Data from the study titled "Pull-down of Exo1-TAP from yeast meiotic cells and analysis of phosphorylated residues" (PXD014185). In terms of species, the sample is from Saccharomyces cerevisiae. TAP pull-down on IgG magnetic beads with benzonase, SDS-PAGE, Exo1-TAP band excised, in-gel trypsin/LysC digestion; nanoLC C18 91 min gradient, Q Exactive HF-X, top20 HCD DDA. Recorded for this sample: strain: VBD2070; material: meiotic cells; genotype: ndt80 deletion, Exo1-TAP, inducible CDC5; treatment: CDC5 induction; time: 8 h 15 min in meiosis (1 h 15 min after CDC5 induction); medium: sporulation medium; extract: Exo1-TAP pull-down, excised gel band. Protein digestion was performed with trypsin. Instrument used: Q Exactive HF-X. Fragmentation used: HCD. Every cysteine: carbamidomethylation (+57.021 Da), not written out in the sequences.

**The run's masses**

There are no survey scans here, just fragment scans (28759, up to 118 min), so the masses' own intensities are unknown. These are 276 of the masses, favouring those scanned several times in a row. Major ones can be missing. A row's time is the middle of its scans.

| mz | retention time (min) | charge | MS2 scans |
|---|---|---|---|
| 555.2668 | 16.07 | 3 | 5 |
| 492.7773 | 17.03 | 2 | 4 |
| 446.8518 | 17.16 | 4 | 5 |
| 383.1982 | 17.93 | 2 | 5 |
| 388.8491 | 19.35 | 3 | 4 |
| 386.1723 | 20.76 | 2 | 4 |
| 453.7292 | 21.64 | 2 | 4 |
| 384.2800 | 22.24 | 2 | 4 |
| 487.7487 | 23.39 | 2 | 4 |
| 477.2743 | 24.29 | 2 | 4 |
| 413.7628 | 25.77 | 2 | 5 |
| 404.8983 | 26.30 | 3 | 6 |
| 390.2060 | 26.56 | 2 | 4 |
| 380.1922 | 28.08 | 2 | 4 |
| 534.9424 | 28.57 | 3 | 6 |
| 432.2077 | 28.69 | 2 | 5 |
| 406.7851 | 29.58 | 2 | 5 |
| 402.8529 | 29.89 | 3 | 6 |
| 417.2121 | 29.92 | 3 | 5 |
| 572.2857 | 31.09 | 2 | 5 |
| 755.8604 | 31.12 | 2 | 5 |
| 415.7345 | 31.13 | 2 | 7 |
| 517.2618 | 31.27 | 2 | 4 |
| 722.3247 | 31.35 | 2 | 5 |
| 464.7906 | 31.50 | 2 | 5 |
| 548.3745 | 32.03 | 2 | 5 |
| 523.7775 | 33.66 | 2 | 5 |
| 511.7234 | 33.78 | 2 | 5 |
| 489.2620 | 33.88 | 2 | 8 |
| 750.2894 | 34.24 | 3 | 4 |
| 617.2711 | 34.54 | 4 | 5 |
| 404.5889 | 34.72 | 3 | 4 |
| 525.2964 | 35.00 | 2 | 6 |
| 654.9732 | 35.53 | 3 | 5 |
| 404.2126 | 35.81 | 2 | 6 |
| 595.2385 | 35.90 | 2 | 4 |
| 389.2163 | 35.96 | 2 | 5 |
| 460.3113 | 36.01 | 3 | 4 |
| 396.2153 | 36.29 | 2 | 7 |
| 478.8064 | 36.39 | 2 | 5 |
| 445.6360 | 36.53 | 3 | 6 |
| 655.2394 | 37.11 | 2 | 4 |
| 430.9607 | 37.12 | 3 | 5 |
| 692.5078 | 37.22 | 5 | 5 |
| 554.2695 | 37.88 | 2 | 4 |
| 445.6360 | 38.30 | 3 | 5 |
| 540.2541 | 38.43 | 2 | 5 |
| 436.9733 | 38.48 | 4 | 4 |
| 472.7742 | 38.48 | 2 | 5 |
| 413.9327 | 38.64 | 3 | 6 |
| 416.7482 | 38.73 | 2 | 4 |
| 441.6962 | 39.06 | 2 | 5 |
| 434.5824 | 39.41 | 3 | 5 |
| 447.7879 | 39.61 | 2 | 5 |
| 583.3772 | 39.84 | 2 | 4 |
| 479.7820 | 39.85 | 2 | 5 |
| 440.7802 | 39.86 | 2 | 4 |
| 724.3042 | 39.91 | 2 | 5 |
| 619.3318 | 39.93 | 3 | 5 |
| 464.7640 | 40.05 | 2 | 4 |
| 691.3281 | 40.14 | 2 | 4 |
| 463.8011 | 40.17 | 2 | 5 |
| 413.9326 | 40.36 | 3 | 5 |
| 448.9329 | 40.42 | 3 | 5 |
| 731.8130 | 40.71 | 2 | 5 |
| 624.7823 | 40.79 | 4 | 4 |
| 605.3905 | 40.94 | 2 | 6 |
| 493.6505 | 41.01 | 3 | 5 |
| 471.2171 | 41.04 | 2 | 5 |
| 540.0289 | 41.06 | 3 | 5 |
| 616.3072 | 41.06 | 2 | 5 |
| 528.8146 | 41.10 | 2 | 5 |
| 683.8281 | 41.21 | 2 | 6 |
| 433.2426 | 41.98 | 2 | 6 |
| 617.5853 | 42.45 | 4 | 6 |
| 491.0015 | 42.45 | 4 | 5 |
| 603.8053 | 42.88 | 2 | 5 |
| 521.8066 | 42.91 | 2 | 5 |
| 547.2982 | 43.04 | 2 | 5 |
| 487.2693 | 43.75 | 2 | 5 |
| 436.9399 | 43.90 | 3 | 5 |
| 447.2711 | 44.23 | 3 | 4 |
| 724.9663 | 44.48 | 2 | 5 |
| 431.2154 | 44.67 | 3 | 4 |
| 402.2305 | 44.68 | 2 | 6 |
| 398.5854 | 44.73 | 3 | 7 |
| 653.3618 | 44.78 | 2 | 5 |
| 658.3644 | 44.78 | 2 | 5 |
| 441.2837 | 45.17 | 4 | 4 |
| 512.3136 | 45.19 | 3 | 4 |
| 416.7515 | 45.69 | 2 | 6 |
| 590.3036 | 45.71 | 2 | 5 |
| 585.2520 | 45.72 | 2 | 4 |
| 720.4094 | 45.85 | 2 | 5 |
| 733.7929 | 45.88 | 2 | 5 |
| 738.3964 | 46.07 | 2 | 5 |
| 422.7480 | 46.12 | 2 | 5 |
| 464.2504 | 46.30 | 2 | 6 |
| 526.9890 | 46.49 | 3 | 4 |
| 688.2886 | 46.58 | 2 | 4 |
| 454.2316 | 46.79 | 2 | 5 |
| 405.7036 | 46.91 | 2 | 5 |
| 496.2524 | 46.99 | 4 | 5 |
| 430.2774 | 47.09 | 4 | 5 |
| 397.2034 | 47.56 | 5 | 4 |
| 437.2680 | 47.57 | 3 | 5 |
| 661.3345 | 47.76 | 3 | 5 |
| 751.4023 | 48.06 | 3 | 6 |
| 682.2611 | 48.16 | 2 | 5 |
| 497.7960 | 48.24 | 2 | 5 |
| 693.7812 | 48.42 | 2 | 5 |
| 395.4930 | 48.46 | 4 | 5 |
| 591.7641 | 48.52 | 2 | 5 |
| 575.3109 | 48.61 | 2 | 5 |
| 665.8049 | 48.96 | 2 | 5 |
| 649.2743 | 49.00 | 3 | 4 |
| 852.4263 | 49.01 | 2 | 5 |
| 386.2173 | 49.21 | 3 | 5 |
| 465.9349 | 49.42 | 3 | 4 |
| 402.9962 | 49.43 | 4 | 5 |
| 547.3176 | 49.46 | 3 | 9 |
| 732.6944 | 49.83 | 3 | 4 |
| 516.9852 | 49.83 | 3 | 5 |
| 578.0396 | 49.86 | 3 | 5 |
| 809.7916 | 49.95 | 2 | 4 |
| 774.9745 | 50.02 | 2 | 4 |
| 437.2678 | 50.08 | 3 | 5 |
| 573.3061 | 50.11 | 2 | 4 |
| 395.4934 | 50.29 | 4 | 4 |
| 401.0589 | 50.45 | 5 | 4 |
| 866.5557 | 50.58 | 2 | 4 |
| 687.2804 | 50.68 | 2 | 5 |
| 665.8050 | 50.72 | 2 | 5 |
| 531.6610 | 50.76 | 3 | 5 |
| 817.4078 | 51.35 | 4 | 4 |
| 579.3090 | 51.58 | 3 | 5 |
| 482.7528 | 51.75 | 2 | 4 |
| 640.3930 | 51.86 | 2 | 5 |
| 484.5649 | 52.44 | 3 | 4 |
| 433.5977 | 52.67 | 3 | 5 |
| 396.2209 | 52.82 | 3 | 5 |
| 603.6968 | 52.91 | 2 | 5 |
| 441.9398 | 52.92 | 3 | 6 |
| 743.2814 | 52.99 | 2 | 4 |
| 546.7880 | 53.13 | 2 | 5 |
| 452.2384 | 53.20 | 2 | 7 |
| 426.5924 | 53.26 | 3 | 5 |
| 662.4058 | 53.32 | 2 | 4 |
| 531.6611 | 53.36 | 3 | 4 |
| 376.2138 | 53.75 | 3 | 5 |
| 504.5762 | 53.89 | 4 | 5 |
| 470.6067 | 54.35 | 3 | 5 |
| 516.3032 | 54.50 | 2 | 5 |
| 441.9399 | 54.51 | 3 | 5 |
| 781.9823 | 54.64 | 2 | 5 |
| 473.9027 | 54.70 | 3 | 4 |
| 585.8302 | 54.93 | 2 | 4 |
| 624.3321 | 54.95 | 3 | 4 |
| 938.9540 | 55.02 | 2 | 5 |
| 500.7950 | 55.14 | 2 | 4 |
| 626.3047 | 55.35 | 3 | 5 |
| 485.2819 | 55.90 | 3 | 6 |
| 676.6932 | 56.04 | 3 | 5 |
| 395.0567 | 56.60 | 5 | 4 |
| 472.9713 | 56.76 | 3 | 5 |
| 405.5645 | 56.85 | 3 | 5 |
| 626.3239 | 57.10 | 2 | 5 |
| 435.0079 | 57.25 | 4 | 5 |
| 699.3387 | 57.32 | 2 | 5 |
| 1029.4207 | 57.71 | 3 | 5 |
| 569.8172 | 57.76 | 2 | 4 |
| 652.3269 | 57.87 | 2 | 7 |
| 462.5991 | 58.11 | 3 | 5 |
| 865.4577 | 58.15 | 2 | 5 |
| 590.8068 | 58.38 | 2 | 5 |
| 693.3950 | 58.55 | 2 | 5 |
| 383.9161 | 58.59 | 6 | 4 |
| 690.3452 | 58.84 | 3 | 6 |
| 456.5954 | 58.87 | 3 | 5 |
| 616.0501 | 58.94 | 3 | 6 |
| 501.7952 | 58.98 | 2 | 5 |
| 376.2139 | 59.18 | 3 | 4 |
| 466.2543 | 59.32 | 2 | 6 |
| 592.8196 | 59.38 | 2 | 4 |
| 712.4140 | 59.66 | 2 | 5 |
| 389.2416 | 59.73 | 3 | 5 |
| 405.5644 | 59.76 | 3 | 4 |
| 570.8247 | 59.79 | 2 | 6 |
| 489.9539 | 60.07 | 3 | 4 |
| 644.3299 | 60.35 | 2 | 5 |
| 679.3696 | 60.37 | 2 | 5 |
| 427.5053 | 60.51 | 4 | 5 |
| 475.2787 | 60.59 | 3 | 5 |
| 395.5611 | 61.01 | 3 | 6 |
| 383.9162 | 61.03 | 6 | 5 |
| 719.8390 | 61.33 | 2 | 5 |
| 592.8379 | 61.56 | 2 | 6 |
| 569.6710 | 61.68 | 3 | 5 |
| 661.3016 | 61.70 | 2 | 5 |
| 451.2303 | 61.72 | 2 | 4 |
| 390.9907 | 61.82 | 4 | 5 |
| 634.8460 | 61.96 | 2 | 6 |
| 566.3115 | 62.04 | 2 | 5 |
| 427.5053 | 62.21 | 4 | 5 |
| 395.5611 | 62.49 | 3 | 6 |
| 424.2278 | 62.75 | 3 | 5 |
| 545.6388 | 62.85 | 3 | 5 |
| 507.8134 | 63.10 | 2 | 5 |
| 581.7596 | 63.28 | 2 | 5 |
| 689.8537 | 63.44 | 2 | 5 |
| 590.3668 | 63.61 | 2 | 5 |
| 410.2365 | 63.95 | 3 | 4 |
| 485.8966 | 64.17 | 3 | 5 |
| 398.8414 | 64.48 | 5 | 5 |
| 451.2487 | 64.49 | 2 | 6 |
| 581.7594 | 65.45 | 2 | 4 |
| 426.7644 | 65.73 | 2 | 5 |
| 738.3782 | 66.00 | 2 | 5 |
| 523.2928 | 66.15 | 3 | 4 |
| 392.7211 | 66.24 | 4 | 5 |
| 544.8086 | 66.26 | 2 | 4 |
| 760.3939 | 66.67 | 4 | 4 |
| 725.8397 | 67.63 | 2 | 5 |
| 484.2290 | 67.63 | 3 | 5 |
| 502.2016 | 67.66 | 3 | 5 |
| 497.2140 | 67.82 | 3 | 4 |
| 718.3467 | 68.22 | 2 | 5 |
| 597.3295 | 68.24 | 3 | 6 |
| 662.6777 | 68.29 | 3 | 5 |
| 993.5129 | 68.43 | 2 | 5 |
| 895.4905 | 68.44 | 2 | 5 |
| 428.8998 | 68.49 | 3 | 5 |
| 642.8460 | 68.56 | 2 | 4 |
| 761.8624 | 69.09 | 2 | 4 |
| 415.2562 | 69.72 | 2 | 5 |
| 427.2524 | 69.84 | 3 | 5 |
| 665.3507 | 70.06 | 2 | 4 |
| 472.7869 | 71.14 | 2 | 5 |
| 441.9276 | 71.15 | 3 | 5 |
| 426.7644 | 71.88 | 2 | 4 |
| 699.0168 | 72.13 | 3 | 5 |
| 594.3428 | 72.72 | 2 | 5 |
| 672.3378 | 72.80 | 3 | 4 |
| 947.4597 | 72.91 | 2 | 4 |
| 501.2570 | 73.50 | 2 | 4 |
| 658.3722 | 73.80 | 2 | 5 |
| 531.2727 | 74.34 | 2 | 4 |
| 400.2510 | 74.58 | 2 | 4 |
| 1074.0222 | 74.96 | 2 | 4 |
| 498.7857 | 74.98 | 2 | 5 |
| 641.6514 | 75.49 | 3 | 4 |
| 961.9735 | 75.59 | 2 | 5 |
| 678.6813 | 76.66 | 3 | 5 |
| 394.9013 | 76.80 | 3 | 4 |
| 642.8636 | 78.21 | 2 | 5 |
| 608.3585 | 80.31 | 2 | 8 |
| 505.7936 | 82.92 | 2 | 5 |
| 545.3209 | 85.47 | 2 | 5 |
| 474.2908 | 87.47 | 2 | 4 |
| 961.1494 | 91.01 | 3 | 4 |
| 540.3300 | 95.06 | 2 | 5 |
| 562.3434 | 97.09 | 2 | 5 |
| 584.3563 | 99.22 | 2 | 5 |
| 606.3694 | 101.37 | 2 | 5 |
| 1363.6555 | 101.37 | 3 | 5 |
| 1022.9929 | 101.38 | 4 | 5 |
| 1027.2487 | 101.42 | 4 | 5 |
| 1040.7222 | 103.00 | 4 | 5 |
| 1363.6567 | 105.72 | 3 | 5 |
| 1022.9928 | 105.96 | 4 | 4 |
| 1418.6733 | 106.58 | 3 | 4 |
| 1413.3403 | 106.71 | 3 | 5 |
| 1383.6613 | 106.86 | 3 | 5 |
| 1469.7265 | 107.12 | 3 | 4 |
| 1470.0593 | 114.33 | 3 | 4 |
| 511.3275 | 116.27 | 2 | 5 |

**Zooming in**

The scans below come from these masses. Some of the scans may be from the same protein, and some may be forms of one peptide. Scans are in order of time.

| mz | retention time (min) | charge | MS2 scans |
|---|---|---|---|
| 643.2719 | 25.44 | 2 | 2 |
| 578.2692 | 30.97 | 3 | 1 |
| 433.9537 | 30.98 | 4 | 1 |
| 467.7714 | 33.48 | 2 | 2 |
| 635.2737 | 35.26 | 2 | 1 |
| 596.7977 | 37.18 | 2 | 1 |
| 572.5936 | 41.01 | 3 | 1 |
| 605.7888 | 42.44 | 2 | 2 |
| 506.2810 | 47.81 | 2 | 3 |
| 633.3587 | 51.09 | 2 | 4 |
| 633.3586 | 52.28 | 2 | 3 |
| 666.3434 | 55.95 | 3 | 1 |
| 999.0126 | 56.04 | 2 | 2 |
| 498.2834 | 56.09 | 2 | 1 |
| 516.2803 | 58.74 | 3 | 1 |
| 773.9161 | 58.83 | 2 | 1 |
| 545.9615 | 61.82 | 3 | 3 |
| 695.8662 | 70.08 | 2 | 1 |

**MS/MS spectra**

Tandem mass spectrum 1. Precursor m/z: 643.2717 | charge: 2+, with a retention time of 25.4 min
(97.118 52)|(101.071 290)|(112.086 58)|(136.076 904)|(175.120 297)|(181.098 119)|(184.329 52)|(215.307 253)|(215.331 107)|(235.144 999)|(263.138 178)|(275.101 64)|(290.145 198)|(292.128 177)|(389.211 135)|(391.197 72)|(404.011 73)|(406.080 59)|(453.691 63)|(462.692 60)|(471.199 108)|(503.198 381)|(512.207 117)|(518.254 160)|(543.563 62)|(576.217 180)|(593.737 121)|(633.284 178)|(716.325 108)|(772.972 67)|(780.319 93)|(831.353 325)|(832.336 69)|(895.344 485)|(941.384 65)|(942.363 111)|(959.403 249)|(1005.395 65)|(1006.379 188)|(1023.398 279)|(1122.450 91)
Peptide call: VYQDM[+15.9949]DEVDR
How sure: 0.99
Source protein: Sporulation-specific protein 22 (SPO22, P40511)
Ion assignments: 101.071: immonium Q | 112.086: immonium R-NH3 | 136.076: immonium Y | 175.120: y1 | 235.144: a2 | 263.138: b2 | 290.145: y2 | 292.128: int. YQ | 389.211: y3 | 391.197: b3 | 503.198: y8-H2O²⁺ | 512.207: y8²⁺ | 518.254: y4 | 593.737: y9²⁺ | 633.284: y5 | 716.325: y6-CH4SO | 780.319: y6 | 895.344: y7 | 959.403: y8-CH4SO | 1005.395: y8-H2O | 1006.379: y8-NH3 | 1023.398: y8

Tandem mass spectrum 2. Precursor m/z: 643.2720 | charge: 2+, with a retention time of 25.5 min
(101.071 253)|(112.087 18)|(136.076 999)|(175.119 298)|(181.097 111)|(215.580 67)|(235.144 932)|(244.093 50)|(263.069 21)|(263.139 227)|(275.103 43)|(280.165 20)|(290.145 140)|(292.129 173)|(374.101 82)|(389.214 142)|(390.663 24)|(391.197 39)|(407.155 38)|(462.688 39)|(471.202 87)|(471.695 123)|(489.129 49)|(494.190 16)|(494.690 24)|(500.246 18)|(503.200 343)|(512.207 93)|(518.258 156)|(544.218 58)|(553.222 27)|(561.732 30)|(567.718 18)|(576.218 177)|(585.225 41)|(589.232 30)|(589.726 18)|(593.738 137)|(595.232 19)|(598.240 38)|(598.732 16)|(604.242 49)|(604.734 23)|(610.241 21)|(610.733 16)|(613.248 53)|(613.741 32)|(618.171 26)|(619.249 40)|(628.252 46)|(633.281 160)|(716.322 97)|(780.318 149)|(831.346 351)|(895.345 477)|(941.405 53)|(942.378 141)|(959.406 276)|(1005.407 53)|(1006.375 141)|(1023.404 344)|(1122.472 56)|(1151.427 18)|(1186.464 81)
The same precursor as scan 1 and at about the same time. Recurring here: that scan's y3, y4, y5, y6, y7, y8, y8²⁺ and y9²⁺.
Peptide call: VYQDM[+15.9949]DEVDR
How sure: 0.99
Source protein: Sporulation-specific protein 22 (SPO22, P40511)
Ion assignments: 101.071: immonium Q | 112.087: immonium R-NH3 | 136.076: immonium Y | 175.119: y1 | 235.144: a2 | 244.093: int. QD | 263.069: int. DM[+15.9949] | 263.139: b2 | 290.145: y2 | 292.129: int. YQ | 389.214: y3 | 390.663: y6²⁺ | 391.197: b3 | 407.155: int. YQD | 500.246: y4-H2O | 503.200: y8-H2O²⁺ | 512.207: y8²⁺ | 518.258: y4 | 585.225: y9-NH3²⁺ | 593.738: y9²⁺ | 633.281: y5 | 716.322: y6-CH4SO | 780.318: y6 | 831.346: y7-CH4SO | 895.345: y7 | 959.406: y8-CH4SO | 1006.375: y8-NH3 | 1023.404: y8 | 1122.472: y9-CH4SO | 1186.464: y9

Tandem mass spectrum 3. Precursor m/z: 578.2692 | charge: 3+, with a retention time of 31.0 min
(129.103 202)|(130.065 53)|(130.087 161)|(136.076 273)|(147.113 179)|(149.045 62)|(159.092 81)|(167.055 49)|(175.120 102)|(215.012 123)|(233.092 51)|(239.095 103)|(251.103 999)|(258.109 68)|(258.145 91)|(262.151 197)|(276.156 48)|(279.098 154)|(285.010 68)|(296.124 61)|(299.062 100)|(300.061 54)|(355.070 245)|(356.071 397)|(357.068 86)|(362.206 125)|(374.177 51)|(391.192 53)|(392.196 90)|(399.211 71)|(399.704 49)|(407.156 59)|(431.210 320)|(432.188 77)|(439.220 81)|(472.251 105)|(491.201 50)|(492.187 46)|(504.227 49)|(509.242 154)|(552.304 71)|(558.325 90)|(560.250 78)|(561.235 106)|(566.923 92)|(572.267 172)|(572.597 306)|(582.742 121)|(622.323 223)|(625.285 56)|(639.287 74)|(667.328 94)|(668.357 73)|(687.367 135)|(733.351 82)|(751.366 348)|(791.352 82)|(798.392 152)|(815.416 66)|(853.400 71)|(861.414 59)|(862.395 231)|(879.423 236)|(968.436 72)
Peptide call: QDQHQKDWDIYEK
How sure: 0.99
Source protein: Sporulation-specific protein 22 (SPO22, P40511)
Ion assignments: 129.103: y1-H2O | 130.087: y1-NH3 | 136.076: immonium Y | 147.113: y1 | 159.092: immonium W | 258.145: y2-H2O | 276.156: y2 | 374.177: b6-H2O²⁺ | 432.188: b7-NH3²⁺ | 439.220: y3 | 491.201: b4-H2O | 492.187: b4-NH3 | 552.304: y4 | 572.267: parent-H2O³⁺ | 572.597: parent-NH3³⁺ | 582.742: b9-NH3²⁺ | 639.287: b10-NH3²⁺ | 667.328: y5 | 853.400: y6 | 968.436: y7
Likely interfering peptide: DYQELM[+15.9949]NTK, charge 2, m/z 579.26; its peaks: 279.098: b2 | 362.206: y3 | 407.156: b3 | 509.242: y4 | 622.323: y5 | 751.366: y6 | 879.423: y7

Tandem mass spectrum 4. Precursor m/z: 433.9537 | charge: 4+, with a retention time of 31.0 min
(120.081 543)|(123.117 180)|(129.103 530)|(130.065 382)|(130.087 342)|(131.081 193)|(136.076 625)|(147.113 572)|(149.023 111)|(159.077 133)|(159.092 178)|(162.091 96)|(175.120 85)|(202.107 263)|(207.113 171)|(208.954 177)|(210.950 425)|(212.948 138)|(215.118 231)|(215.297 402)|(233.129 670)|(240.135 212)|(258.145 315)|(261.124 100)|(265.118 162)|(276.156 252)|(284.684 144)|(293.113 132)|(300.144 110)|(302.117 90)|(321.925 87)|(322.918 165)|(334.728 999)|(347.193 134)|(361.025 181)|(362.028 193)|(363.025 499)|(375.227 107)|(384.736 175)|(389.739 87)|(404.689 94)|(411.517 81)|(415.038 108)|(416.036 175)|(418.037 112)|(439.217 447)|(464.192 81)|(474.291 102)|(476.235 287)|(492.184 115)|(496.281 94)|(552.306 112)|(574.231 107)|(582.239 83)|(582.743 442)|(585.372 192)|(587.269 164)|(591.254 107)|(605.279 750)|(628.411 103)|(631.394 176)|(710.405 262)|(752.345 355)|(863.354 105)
The same neutral mass as scan 3, in a different charge state and at about the same time. Shared peaks include that scan's y1, y2, y3 and y4.
Peptide call: QDQHQKDWDIYEK
How sure: 0.90
Source protein: Sporulation-specific protein 22 (SPO22, P40511)
Ion assignments: 129.103: y1-H2O | 130.087: y1-NH3 | 136.076: immonium Y | 147.113: y1 | 159.092: immonium W | 258.145: y2-H2O | 276.156: y2 | 439.217: y3 | 492.184: b4-NH3 | 552.306: y4 | 582.743: b9-NH3²⁺ | 591.254: b9²⁺

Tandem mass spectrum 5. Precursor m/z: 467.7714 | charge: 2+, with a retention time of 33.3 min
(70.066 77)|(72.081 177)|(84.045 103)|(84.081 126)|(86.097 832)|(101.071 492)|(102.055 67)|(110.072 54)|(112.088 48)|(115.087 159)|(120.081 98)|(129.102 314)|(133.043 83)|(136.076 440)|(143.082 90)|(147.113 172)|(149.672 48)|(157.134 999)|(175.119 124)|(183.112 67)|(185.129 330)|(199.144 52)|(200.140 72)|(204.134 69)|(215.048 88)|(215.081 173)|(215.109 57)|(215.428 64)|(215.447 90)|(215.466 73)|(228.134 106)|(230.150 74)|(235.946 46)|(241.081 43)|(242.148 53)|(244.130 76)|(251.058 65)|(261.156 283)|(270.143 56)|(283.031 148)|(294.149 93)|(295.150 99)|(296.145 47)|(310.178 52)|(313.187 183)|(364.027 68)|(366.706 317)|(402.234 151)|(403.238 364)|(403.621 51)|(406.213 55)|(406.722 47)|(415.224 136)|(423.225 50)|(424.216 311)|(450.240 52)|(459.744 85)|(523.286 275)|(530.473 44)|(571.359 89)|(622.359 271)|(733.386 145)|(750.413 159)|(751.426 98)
Peptide call: ALQVVYNK
How sure: 0.99
Source protein: Sporulation-specific protein 22 (SPO22, P40511)
Ion assignments: 72.081: immonium V | 84.045: immonium Q-NH3 | 84.081: immonium K-NH3 | 86.097: immonium L/I | 101.071: immonium Q | 129.102: y1-H2O | 136.076: immonium Y | 147.113: y1 | 157.134: a2 | 185.129: b2 | 199.144: int. VV | 200.140: int. QV-CO | 228.134: int. QV | 242.148: int. LQ | 244.130: y2-NH3 | 261.156: y2 | 313.187: b3 | 424.216: y3 | 523.286: y4 | 622.359: y5 | 733.386: y6-NH3 | 750.413: y6

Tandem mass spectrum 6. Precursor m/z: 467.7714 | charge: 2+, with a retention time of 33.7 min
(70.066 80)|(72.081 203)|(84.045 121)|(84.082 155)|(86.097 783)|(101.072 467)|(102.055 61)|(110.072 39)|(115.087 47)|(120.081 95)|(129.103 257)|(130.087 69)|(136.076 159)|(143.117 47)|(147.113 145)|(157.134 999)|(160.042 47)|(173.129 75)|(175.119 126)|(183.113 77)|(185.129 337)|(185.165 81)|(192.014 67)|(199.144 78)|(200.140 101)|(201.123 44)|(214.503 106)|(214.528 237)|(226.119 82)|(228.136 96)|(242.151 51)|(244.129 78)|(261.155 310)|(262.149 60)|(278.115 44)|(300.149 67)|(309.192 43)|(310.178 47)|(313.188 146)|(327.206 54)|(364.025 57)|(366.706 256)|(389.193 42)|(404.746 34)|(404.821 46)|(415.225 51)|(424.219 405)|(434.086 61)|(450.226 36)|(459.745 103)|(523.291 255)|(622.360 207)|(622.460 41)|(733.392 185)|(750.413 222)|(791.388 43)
The same precursor as scan 5 and at about the same time. Shared peaks include scan 5's b2, b3, y1, y2, y3, y4, y5 and y6.
Peptide call: ALQVVYNK
How sure: 0.99
Source protein: Sporulation-specific protein 22 (SPO22, P40511)
Ion assignments: 72.081: immonium V | 84.045: immonium Q-NH3 | 84.082: immonium K-NH3 | 86.097: immonium L/I | 101.072: immonium Q | 129.103: y1-H2O | 130.087: y1-NH3 | 136.076: immonium Y | 147.113: y1 | 157.134: a2 | 185.129: b2 | 199.144: int. VV | 200.140: int. QV-CO | 228.136: int. QV | 242.151: int. LQ | 244.129: y2-NH3 | 261.155: y2 | 262.149: y4²⁺ | 278.115: int. YN | 313.188: b3 | 327.206: int. QVV | 424.219: y3 | 523.291: y4 | 622.360: y5 | 733.392: y6-NH3 | 750.413: y6

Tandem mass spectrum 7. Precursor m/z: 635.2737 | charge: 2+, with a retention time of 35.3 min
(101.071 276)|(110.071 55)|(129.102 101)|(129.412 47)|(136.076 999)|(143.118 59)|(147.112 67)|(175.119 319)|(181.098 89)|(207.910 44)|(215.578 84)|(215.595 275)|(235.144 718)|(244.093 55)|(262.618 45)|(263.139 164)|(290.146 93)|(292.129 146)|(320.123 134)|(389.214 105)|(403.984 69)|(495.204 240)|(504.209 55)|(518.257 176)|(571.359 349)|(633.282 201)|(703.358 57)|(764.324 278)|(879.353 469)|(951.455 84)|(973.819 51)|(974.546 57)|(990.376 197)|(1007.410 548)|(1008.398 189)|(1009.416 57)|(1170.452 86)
Compared with scan 1, the neutral mass is about 16.00 Da lighter. Shared peaks include that scan's b2, y1, y2, y3, y4 and y5. Moved by the same mass, divided by the ion's charge: scan 1's y6 to 764.324, y7 to 879.353, y8 to 1007.410, y8²⁺ to 504.209.
Peptide call: VYQDMDEVDR
How sure: 0.99
Source protein: Sporulation-specific protein 22 (SPO22, P40511)
Ion assignments: 101.071: immonium Q | 136.076: immonium Y | 175.119: y1 | 235.144: a2 | 244.093: int. QD | 263.139: b2 | 290.146: y2 | 292.129: int. YQ | 389.214: y3 | 495.204: y8-H2O²⁺ | 504.209: y8²⁺ | 518.257: y4 | 633.282: y5 | 764.324: y6 | 879.353: y7 | 990.376: y8-NH3 | 1007.410: y8

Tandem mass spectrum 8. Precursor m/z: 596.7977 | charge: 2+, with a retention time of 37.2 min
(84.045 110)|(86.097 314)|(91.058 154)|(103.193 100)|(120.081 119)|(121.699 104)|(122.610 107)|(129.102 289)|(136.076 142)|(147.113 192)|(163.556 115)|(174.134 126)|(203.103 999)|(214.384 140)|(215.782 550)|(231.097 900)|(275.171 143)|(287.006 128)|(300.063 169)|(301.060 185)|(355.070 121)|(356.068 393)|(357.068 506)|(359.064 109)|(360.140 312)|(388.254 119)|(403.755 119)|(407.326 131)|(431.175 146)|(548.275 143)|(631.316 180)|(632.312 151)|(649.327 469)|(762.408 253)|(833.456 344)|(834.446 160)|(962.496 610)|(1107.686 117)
Peptide call: TEEALTCLQK
How sure: 0.99
Source protein: Sporulation-specific protein 22 (SPO22, P40511)
Ion assignments: 84.045: immonium E-H2O | 86.097: immonium L/I | 129.102: y1-H2O | 147.113: y1 | 203.103: a2 | 231.097: b2 | 275.171: y2 | 360.140: b3 | 388.254: y3 | 431.175: b4 | 631.316: y5-H2O | 632.312: y5-NH3 | 649.327: y5 | 762.408: y6 | 833.456: y7 | 962.496: y8

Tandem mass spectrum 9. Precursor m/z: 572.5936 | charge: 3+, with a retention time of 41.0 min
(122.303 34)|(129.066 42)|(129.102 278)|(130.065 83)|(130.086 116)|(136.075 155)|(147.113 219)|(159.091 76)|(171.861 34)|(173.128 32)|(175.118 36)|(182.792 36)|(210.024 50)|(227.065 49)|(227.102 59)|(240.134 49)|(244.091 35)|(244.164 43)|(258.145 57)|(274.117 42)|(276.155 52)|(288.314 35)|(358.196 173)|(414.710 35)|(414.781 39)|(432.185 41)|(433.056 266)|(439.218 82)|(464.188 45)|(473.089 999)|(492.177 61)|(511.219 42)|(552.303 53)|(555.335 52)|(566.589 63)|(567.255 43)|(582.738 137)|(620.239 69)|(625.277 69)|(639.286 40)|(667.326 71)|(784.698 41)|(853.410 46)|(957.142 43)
Compared with scan 4, this peptide measures about 17.03 Da lighter. Shared peaks include that scan's y1, y2, y3 and y4. Moved by the same mass, divided by the ion's charge: that scan's b9²⁺ to 582.738.
Peptide call: [-17.0265]-QDQHQKDWDIYEK
How sure: 0.99
Source protein: Sporulation-specific protein 22 (SPO22, P40511)
Ion assignments: 129.102: y1-H2O | 130.086: y1-NH3 | 136.075: immonium Y | 147.113: y1 | 159.091: immonium W | 227.065: b2 | 258.145: y2-H2O | 276.155: y2 | 432.185: b7²⁺ | 439.218: y3 | 464.188: a4 | 492.177: b4 | 552.303: y4 | 566.589: parent-H2O³⁺ | 582.738: b9²⁺ | 620.239: b5 | 639.286: b10²⁺ | 667.326: y5 | 853.410: y6

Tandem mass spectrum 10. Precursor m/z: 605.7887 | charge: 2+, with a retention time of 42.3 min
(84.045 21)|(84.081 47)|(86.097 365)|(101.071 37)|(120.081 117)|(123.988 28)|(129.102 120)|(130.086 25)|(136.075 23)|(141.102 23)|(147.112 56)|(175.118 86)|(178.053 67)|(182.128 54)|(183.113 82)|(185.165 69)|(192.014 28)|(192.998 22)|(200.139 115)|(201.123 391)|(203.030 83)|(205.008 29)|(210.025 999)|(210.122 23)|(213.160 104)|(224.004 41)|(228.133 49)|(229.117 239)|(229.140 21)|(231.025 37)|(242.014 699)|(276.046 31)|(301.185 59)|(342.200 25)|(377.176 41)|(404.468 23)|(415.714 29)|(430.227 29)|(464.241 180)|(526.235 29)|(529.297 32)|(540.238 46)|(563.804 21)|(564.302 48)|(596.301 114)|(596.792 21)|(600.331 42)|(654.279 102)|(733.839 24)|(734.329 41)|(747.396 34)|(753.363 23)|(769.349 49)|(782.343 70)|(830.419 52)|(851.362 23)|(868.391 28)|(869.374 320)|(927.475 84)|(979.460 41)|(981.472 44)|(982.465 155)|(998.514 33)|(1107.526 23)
Peptide call: DIISQNYSDR
How sure: 0.99
Source protein: Sporulation-specific protein 22 (SPO22, P40511)
Ion assignments: 84.045: immonium Q-NH3 | 86.097: immonium L/I | 101.071: immonium Q | 136.075: immonium Y | 175.118: y1 | 201.123: a2 | 229.117: b2 | 342.200: b3 | 377.176: y3 | 540.238: y4 | 654.279: y5 | 782.343: y6 | 851.362: y7-H2O | 869.374: y7 | 982.465: y8

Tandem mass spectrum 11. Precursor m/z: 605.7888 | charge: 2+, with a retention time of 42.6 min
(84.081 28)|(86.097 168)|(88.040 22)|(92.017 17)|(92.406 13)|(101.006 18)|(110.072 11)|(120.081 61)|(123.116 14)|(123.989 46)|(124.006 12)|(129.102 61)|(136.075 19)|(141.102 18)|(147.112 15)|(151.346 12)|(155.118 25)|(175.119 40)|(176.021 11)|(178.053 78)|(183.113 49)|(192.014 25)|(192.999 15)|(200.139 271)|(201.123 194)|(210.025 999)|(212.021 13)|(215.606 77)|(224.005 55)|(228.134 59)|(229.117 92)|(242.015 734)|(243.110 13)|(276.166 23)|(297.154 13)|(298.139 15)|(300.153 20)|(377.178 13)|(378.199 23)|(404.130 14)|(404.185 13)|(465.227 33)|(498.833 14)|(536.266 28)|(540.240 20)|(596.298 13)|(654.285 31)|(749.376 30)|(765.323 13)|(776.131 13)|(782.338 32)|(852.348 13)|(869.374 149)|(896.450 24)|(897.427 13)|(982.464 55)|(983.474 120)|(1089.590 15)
Same precursor as scan 10 and at about the same time. Recurring here: that scan's b2, y1, y3, y4, y5, y6, y7 and y8.
Peptide call: DIISQNYSDR
How sure: 0.99
Source protein: Sporulation-specific protein 22 (SPO22, P40511)
Ion assignments: 86.097: immonium L/I | 88.040: a1 | 136.075: immonium Y | 175.119: y1 | 201.123: a2 | 229.117: b2 | 377.178: y3 | 540.240: y4 | 654.285: y5 | 765.323: y6-NH3 | 782.338: y6 | 852.348: y7-NH3 | 869.374: y7 | 982.464: y8

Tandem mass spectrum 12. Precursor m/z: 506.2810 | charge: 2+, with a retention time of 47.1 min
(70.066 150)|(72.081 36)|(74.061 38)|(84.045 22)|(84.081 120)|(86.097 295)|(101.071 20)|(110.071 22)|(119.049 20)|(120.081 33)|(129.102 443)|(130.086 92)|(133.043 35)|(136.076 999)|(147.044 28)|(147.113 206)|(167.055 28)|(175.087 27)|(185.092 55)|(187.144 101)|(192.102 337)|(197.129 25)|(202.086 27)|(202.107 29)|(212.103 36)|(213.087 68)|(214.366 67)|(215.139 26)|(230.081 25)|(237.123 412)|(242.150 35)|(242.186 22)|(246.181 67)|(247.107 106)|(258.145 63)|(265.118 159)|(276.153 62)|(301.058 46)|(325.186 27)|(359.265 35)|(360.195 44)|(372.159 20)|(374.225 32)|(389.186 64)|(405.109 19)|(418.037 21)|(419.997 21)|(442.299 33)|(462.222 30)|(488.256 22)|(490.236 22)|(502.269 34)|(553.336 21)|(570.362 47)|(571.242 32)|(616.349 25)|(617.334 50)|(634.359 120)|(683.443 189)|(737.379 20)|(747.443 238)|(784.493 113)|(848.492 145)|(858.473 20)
Peptide call: YTLQM[+15.9949]IVK
How sure: 0.99
Source protein: Sporulation-specific protein 22 (SPO22, P40511)
Ion assignments: 72.081: immonium V | 74.061: immonium T | 84.045: immonium Q-NH3 | 84.081: immonium K-NH3 | 86.097: immonium L/I | 101.071: immonium Q | 129.102: y1-H2O | 130.086: y1-NH3 | 136.076: immonium Y | 147.113: y1 | 187.144: int. TL-CO | 197.129: int. TL-H2O | 215.139: int. TL | 237.123: a2 | 242.150: int. LQ | 246.181: y2 | 247.107: b2-H2O | 265.118: b2 | 359.265: y3 | 360.195: b3-H2O | 374.225: y6²⁺ | 389.186: int. LQM[+15.9949] | 442.299: y4-CH4SO | 488.256: int. QM[+15.9949]IV | 490.236: int. TLQM[+15.9949] | 502.269: int. LQM[+15.9949]I | 570.362: y5-CH4SO | 617.334: y5-NH3 | 634.359: y5 | 683.443: y6-CH4SO | 747.443: y6 | 784.493: y7-CH4SO | 848.492: y7

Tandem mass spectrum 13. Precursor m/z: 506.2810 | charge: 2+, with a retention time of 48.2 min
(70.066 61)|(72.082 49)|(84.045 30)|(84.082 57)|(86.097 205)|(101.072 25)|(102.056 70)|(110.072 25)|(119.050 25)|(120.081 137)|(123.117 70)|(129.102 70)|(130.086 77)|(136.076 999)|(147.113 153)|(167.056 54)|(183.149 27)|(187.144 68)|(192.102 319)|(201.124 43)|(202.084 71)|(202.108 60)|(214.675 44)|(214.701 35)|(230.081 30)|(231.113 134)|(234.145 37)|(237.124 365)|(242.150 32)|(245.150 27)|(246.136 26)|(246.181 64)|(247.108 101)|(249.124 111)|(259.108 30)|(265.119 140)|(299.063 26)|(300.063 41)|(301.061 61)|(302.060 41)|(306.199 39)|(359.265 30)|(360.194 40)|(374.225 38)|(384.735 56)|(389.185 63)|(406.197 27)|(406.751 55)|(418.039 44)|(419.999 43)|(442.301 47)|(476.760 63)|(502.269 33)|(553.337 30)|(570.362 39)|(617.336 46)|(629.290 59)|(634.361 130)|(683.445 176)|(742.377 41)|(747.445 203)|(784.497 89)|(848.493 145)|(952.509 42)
The same precursor as scan 12. Shared peaks include scan 12's b2, y1, y2, y3, y5, y6, y6²⁺ and y7.
Peptide call: YTLQM[+15.9949]IVK
How sure: 0.99
Source protein: Sporulation-specific protein 22 (SPO22, P40511)
Ion assignments: 72.082: immonium V | 84.045: immonium Q-NH3 | 84.082: immonium K-NH3 | 86.097: immonium L/I | 101.072: immonium Q | 129.102: y1-H2O | 130.086: y1-NH3 | 136.076: immonium Y | 147.113: y1 | 237.124: a2 | 242.150: int. LQ | 246.181: y2 | 247.108: b2-H2O | 265.119: b2 | 359.265: y3 | 360.194: b3-H2O | 374.225: y6²⁺ | 389.185: int. LQM[+15.9949] | 442.301: y4-CH4SO | 502.269: int. LQM[+15.9949]I | 570.362: y5-CH4SO | 617.336: y5-NH3 | 634.361: y5 | 683.445: y6-CH4SO | 747.445: y6 | 784.497: y7-CH4SO | 848.493: y7

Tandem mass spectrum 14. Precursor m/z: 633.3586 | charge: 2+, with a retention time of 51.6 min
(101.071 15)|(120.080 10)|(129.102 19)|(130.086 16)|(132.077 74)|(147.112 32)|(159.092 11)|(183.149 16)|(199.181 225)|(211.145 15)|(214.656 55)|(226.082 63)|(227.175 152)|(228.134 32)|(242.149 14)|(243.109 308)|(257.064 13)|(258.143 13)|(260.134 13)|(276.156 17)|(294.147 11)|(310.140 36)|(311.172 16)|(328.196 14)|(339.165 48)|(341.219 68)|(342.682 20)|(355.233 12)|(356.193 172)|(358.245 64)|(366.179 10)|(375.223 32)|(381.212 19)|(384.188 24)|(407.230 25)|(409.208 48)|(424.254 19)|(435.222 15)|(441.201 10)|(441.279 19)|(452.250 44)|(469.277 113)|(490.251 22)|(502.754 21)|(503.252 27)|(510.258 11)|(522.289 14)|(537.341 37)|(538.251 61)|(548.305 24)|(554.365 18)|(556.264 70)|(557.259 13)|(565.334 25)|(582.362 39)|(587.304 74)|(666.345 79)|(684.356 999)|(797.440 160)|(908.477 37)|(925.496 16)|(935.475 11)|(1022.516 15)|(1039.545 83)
Peptide call: LLNQLPPDVEK
How sure: 0.99
Source protein: Sporulation-specific protein 22 (SPO22, P40511)
Ion assignments: 101.071: immonium Q | 129.102: y1-H2O | 130.086: y1-NH3 | 147.112: y1 | 183.149: int. LP-CO | 199.181: a2 | 211.145: int. LP | 227.175: b2 | 228.134: int. LN | 242.149: int. QL | 243.109: int. NQ | 258.143: y2-H2O | 276.156: y2 | 310.140: int. PPD | 341.219: b3 | 342.682: y6²⁺ | 356.193: int. LNQ | 375.223: y3 | 409.208: int. PPDV | 441.201: int. PDVE | 441.279: a4 | 452.250: b4-NH3 | 469.277: b4 | 490.251: y4 | 538.251: int. PPDVE | 554.365: a5 | 565.334: b5-NH3 | 582.362: b5 | 587.304: y5 | 666.345: y6-H2O | 684.356: y6 | 797.440: y7 | 908.477: y8-NH3 | 925.496: y8 | 1022.516: y9-NH3 | 1039.545: y9

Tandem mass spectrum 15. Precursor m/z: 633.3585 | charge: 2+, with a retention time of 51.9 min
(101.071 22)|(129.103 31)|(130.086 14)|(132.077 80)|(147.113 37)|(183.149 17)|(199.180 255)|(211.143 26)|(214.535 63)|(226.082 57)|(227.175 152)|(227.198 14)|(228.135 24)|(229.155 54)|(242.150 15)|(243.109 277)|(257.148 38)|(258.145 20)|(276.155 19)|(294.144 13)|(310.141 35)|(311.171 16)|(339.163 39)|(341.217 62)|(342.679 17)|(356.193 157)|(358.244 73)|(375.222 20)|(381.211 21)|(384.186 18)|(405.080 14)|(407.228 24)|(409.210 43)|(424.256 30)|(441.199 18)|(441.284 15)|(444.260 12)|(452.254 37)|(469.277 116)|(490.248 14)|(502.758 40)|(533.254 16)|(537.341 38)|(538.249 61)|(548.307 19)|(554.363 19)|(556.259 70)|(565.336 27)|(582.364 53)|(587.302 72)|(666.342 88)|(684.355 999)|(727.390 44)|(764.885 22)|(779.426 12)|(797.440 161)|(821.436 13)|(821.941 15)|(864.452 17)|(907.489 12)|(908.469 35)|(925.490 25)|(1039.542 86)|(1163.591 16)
The same precursor as scan 14 and at about the same time. The peaks in common include scan 14's y3, y4, y5, y6, y6²⁺, y7, y8 and y9.
Peptide call: LLNQLPPDVEK
How sure: 0.99
Source protein: Sporulation-specific protein 22 (SPO22, P40511)
Ion assignments: 101.071: immonium Q | 129.103: y1-H2O | 130.086: y1-NH3 | 147.113: y1 | 183.149: int. LP-CO | 199.180: a2 | 211.143: int. LP | 227.175: b2 | 228.135: int. LN | 242.150: int. QL | 243.109: int. NQ | 258.145: y2-H2O | 276.155: y2 | 310.141: int. PPD | 341.217: b3 | 342.679: y6²⁺ | 356.193: int. LNQ | 375.222: y3 | 409.210: int. PPDV | 441.199: int. PDVE | 441.284: a4 | 452.254: b4-NH3 | 469.277: b4 | 490.248: y4 | 538.249: int. PPDVE | 554.363: a5 | 565.336: b5-NH3 | 582.364: b5 | 587.302: y5 | 666.342: y6-H2O | 684.355: y6 | 779.426: y7-H2O | 797.440: y7 | 907.489: y8-H2O | 908.469: y8-NH3 | 925.490: y8 | 1039.542: y9

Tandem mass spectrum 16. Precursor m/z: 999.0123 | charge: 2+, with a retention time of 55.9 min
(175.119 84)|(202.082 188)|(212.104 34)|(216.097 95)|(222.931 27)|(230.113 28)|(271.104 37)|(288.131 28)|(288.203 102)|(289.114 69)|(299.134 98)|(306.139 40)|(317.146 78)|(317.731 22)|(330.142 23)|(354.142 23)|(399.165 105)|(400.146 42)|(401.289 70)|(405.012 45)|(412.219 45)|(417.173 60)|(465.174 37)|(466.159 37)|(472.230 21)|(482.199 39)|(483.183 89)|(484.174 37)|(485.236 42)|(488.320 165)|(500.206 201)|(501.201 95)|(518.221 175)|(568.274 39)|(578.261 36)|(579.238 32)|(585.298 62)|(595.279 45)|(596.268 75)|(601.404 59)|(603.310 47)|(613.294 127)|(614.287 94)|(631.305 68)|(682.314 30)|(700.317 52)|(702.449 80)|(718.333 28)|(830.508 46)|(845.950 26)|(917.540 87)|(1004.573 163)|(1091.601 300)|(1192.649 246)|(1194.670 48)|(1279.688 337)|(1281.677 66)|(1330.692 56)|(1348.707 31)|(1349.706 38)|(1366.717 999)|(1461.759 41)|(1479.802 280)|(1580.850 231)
Peptide call: SNSQTISSTSSSQTLSILR
How sure: 0.99
Source protein: Sporulation-specific protein 22 (SPO22, P40511)
Ion assignments: 175.119: y1 | 202.082: b2 | 212.104: int. QT-H2O | 216.097: int. SQ | 230.113: int. QT | 271.104: b3-H2O | 288.203: y2 | 289.114: b3 | 299.134: int. SQT-H2O | 317.146: int. SQT | 330.142: int. NSQ | 399.165: b4-H2O | 400.146: b4-NH3 | 401.289: y3 | 417.173: b4 | 488.320: y4 | 500.206: b5-H2O | 518.221: b5 | 601.404: y5 | 603.310: a6 | 613.294: b6-H2O | 631.305: b6 | 702.449: y6 | 718.333: b7 | 830.508: y7 | 845.950: y16-H2O²⁺ | 917.540: y8 | 1004.573: y9 | 1091.601: y10 | 1192.649: y11 | 1279.688: y12 | 1348.707: y13-H2O | 1349.706: y13-H2O isotope | 1366.717: y13 | 1479.802: y14 | 1580.850: y15

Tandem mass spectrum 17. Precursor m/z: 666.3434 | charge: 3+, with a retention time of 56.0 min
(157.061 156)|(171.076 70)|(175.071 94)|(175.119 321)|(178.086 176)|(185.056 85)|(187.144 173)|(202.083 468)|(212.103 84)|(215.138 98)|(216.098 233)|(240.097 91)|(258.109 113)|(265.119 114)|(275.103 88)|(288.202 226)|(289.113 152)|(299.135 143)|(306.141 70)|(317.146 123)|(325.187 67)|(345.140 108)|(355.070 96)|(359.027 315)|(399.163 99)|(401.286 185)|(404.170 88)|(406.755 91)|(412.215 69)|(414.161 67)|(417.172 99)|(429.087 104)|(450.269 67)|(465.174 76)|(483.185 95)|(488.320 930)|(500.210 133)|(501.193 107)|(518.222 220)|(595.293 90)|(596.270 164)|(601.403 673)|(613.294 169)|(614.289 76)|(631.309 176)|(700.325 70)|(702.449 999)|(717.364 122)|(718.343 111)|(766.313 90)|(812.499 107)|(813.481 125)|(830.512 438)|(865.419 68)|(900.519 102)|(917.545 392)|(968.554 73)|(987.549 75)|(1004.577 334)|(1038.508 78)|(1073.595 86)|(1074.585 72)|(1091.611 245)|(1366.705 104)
Same neutral mass as scan 16, at another charge and at about the same time. Recurring here: that scan's y4, y5, y6, y7, y8, y9, y10 and y13.
Peptide call: SNSQTISSTSSSQTLSILR
How sure: 0.99
Source protein: Sporulation-specific protein 22 (SPO22, P40511)
Ion assignments: 157.061: int. SS-H2O | 175.071: int. SS | 175.119: y1 | 185.056: b2-NH3 | 187.144: int. TI-CO | 202.083: b2 | 215.138: int. TI | 216.098: int. SQ | 288.202: y2 | 289.113: b3 | 299.135: int. SQT-H2O | 317.146: int. SQT | 399.163: b4-H2O | 401.286: y3 | 406.755: y7-H2O²⁺ | 417.172: b4 | 450.269: y8-H2O²⁺ | 488.320: y4 | 500.210: b5-H2O | 501.193: b5-NH3 | 518.222: b5 | 601.403: y5 | 613.294: b6-H2O | 614.289: b6-NH3 | 631.309: b6 | 700.325: b7-H2O | 702.449: y6 | 718.343: b7 | 812.499: y7-H2O | 813.481: y7-NH3 | 830.512: y7 | 900.519: y8-NH3 | 917.545: y8 | 987.549: y9-NH3 | 1004.577: y9 | 1073.595: y10-H2O | 1074.585: y10-NH3 | 1091.611: y10 | 1366.705: y13

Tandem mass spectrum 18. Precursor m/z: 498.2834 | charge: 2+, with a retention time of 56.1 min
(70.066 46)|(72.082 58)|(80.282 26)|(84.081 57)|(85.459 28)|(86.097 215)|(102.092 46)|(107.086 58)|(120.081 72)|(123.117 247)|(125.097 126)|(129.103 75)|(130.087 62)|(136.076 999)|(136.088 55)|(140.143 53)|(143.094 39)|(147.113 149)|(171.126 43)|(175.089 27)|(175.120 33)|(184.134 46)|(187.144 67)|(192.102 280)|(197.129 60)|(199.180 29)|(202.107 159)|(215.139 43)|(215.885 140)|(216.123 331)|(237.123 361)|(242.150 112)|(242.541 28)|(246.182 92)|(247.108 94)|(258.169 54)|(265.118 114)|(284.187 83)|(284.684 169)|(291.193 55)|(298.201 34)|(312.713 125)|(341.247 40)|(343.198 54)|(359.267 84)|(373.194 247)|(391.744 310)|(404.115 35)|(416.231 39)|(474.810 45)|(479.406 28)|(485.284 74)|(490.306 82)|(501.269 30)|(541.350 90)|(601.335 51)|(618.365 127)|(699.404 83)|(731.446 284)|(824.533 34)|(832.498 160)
Relative to scan 12, the neutral mass is about 16.00 Da lighter. Shared peaks include scan 12's b2, y1, y2 and y3. Shifted by that mass: scan 12's y5 to 618.365, y6 to 731.446, y7 to 832.498.
Peptide call: YTLQMIVK
How sure: 0.99
Source protein: Sporulation-specific protein 22 (SPO22, P40511)
Ion assignments: 72.082: immonium V | 84.081: immonium K-NH3 | 86.097: immonium L/I | 129.103: y1-H2O | 130.087: y1-NH3 | 136.076: immonium Y | 147.113: y1 | 187.144: int. TL-CO | 197.129: int. TL-H2O | 215.139: int. TL | 237.123: a2 | 242.150: int. LQ | 246.182: y2 | 247.108: b2-H2O | 265.118: b2 | 343.198: int. TLQ | 359.267: y3 | 373.194: int. LQM | 490.306: y4 | 601.335: y5-NH3 | 618.365: y5 | 731.446: y6 | 832.498: y7

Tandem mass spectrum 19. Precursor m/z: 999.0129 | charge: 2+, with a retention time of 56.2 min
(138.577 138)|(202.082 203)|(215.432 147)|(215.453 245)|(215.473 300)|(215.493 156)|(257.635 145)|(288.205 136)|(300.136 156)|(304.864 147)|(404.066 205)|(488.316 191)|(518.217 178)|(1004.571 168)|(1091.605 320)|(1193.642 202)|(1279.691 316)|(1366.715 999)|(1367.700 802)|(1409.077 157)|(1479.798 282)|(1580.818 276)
The same precursor as scan 16 and at about the same time. Recurring here: that scan's b5, y2, y4, y9, y10, y12, y13 and y14.
Peptide call: SNSQTISSTSSSQTLSILR
How sure: 0.99
Source protein: Sporulation-specific protein 22 (SPO22, P40511)
Ion assignments: 202.082: b2 | 288.205: y2 | 488.316: y4 | 518.217: b5 | 1004.571: y9 | 1091.605: y10 | 1279.691: y12 | 1366.715: y13 | 1479.798: y14

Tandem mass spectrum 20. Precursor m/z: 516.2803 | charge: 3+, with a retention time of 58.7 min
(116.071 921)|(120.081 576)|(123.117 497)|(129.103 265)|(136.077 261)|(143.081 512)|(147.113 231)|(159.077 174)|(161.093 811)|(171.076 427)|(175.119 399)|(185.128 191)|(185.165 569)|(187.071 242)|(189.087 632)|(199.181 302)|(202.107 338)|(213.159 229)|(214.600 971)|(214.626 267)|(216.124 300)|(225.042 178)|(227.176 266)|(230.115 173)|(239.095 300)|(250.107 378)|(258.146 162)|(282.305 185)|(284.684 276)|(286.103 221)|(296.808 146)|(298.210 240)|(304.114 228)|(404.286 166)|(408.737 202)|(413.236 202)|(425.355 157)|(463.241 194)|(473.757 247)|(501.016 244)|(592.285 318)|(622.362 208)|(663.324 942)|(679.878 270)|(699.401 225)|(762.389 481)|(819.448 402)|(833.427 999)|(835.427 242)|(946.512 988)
Peptide call: STDALILAVAECKR
How sure: 0.99
Source protein: Sporulation-specific protein 22 (SPO22, P40511)
Ion assignments: 159.077: int. DA-CO | 161.093: a2 | 171.076: b2-H2O | 175.119: y1 | 185.128: int. AL | 187.071: int. DA | 189.087: b2 | 199.181: int. LI-CO | 227.176: int. LI | 286.103: b3-H2O | 298.210: int. ALI | 304.114: b3 | 413.236: int. DALI | 463.241: y3 | 473.757: y8²⁺ | 592.285: y4 | 622.362: y11²⁺ | 663.324: y5 | 679.878: y12²⁺ | 762.389: y6 | 833.427: y7 | 946.512: y8

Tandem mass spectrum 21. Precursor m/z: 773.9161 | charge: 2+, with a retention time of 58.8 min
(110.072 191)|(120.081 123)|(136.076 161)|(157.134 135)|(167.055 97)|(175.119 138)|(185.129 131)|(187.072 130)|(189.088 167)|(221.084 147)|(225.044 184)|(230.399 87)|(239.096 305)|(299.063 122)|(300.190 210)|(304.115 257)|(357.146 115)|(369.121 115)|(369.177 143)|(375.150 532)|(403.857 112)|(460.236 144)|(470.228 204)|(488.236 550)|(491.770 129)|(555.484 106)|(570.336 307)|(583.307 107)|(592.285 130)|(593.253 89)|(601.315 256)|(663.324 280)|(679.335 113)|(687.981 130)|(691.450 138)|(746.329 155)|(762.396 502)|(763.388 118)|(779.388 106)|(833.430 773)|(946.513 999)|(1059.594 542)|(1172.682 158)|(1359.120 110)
Same neutral mass as scan 20, in a different charge state and at about the same time. Recurring here: that scan's b2, b3, y1, y4, y5, y6, y7 and y8.
Peptide call: STDALILAVAECKR
How sure: 0.99
Source protein: Sporulation-specific protein 22 (SPO22, P40511)
Ion assignments: 157.134: int. AL-CO | 175.119: y1 | 185.129: int. AL | 187.072: int. DA | 189.088: b2 | 304.115: b3 | 375.150: b4 | 460.236: a5 | 470.228: b5-H2O | 488.236: b5 | 583.307: b6-H2O | 592.285: y4 | 601.315: b6 | 663.324: y5 | 762.396: y6 | 833.430: y7 | 946.513: y8 | 1059.594: y9 | 1172.682: y10

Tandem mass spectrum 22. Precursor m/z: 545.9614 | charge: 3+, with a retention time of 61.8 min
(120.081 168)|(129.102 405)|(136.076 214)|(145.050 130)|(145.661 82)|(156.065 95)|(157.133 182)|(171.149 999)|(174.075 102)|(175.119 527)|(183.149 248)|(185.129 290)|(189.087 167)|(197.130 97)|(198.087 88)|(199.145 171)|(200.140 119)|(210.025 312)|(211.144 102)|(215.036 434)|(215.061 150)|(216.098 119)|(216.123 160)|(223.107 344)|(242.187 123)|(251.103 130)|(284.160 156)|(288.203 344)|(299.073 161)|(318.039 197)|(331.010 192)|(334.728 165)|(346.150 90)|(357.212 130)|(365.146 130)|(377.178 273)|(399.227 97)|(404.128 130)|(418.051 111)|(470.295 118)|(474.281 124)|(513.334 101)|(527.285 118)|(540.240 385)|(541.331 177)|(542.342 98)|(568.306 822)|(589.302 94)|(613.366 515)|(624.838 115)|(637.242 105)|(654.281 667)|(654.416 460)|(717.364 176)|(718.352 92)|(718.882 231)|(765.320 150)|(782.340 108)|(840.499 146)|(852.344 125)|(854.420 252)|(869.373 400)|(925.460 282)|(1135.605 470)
Relative to scan 11, the neutral mass is about 425.30 Da heavier. Recurring here: scan 11's y1, y3, y4, y5, y6 and y7. Shifted by that mass: scan 11's b2 to 654.416 (b6 here).
Peptide call: LALKDIISQNYSDR
How sure: 0.99
Source protein: Sporulation-specific protein 22 (SPO22, P40511)
Ion assignments: 136.076: immonium Y | 157.133: a2 | 175.119: y1 | 185.129: b2 | 357.212: int. LKD | 365.146: int. NYS | 377.178: y3 | 470.295: int. LKDI | 513.334: a5 | 540.240: y4 | 541.331: b5 | 654.281: y5 | 654.416: b6 | 717.364: y12-H2O²⁺ | 765.320: y6-NH3 | 782.340: y6 | 852.344: y7-NH3 | 869.373: y7

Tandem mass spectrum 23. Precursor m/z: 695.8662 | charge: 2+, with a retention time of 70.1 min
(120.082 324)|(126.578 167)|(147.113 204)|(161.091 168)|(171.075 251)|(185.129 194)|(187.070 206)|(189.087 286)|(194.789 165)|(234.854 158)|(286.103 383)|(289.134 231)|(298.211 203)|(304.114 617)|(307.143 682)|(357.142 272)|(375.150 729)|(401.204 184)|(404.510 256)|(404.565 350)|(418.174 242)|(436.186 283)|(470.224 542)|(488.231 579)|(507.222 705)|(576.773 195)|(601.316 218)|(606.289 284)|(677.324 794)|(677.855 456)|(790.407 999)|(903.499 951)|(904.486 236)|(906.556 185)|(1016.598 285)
Relative to scan 21, the neutral mass is about 156.10 Da lighter. The peaks in common include scan 21's b2, b3, b4, b5 and b6. Moved by the same mass: that scan's y4 to 436.186 (y3 here), y5 to 507.222 (y4 here), y6 to 606.289 (y5 here), y7 to 677.324 (y6 here), y8 to 790.407 (y7 here).
Peptide call: STDALILAVAECK
How sure: 0.99
Source protein: Sporulation-specific protein 22 (SPO22, P40511)
Ion assignments: 147.113: y1 | 161.091: a2 | 171.075: b2-H2O | 185.129: int. AL | 187.070: int. DA | 189.087: b2 | 286.103: b3-H2O | 289.134: y2-H2O | 298.211: int. ALI | 304.114: b3 | 307.143: y2 | 357.142: b4-H2O | 375.150: b4 | 401.204: int. TDAL | 418.174: y3-H2O | 436.186: y3 | 470.224: b5-H2O | 488.231: b5 | 507.222: y4 | 601.316: b6 | 606.289: y5 | 677.324: y6 | 790.407: y7 | 903.499: y8 | 1016.598: y9

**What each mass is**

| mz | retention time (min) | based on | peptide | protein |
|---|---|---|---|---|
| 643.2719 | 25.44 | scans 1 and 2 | VYQDM[+15.9949]DEVDR | SPO22 |
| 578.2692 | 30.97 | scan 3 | QDQHQKDWDIYEK | SPO22 |
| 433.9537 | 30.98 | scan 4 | QDQHQKDWDIYEK | SPO22 |
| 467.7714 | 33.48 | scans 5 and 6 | ALQVVYNK | SPO22 |
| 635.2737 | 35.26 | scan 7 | VYQDMDEVDR | SPO22 |
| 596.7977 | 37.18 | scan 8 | TEEALTCLQK | SPO22 |
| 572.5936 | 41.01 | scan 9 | [-17.0265]-QDQHQKDWDIYEK | SPO22 |
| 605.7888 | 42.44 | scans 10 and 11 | DIISQNYSDR | SPO22 |
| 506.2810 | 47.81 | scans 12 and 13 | YTLQM[+15.9949]IVK | SPO22 |
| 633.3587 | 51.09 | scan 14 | LLNQLPPDVEK | SPO22 |
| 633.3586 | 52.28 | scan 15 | LLNQLPPDVEK | SPO22 |
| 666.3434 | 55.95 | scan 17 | SNSQTISSTSSSQTLSILR | SPO22 |
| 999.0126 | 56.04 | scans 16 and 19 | SNSQTISSTSSSQTLSILR | SPO22 |
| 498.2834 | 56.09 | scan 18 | YTLQMIVK | SPO22 |
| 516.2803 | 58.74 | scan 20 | STDALILAVAECKR | SPO22 |
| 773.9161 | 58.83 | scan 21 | STDALILAVAECKR | SPO22 |
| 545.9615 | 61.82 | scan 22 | LALKDIISQNYSDR | SPO22 |
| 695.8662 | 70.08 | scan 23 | STDALILAVAECK | SPO22 |

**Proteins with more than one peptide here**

- Scans 1, 2, 3, 4, 5, 6, 7, 8, 9, 10, 11, 12, 13, 14, 15, 16, 17, 18, 19, 20, 21, 22 and 23: 11 peptides of Sporulation-specific protein 22 (SPO22, P40511). These scans cover residues 474-487, 493-500, 510-519, 538-547, 556-569, 589-615, 648-658 and 742-754 of its 975 residues.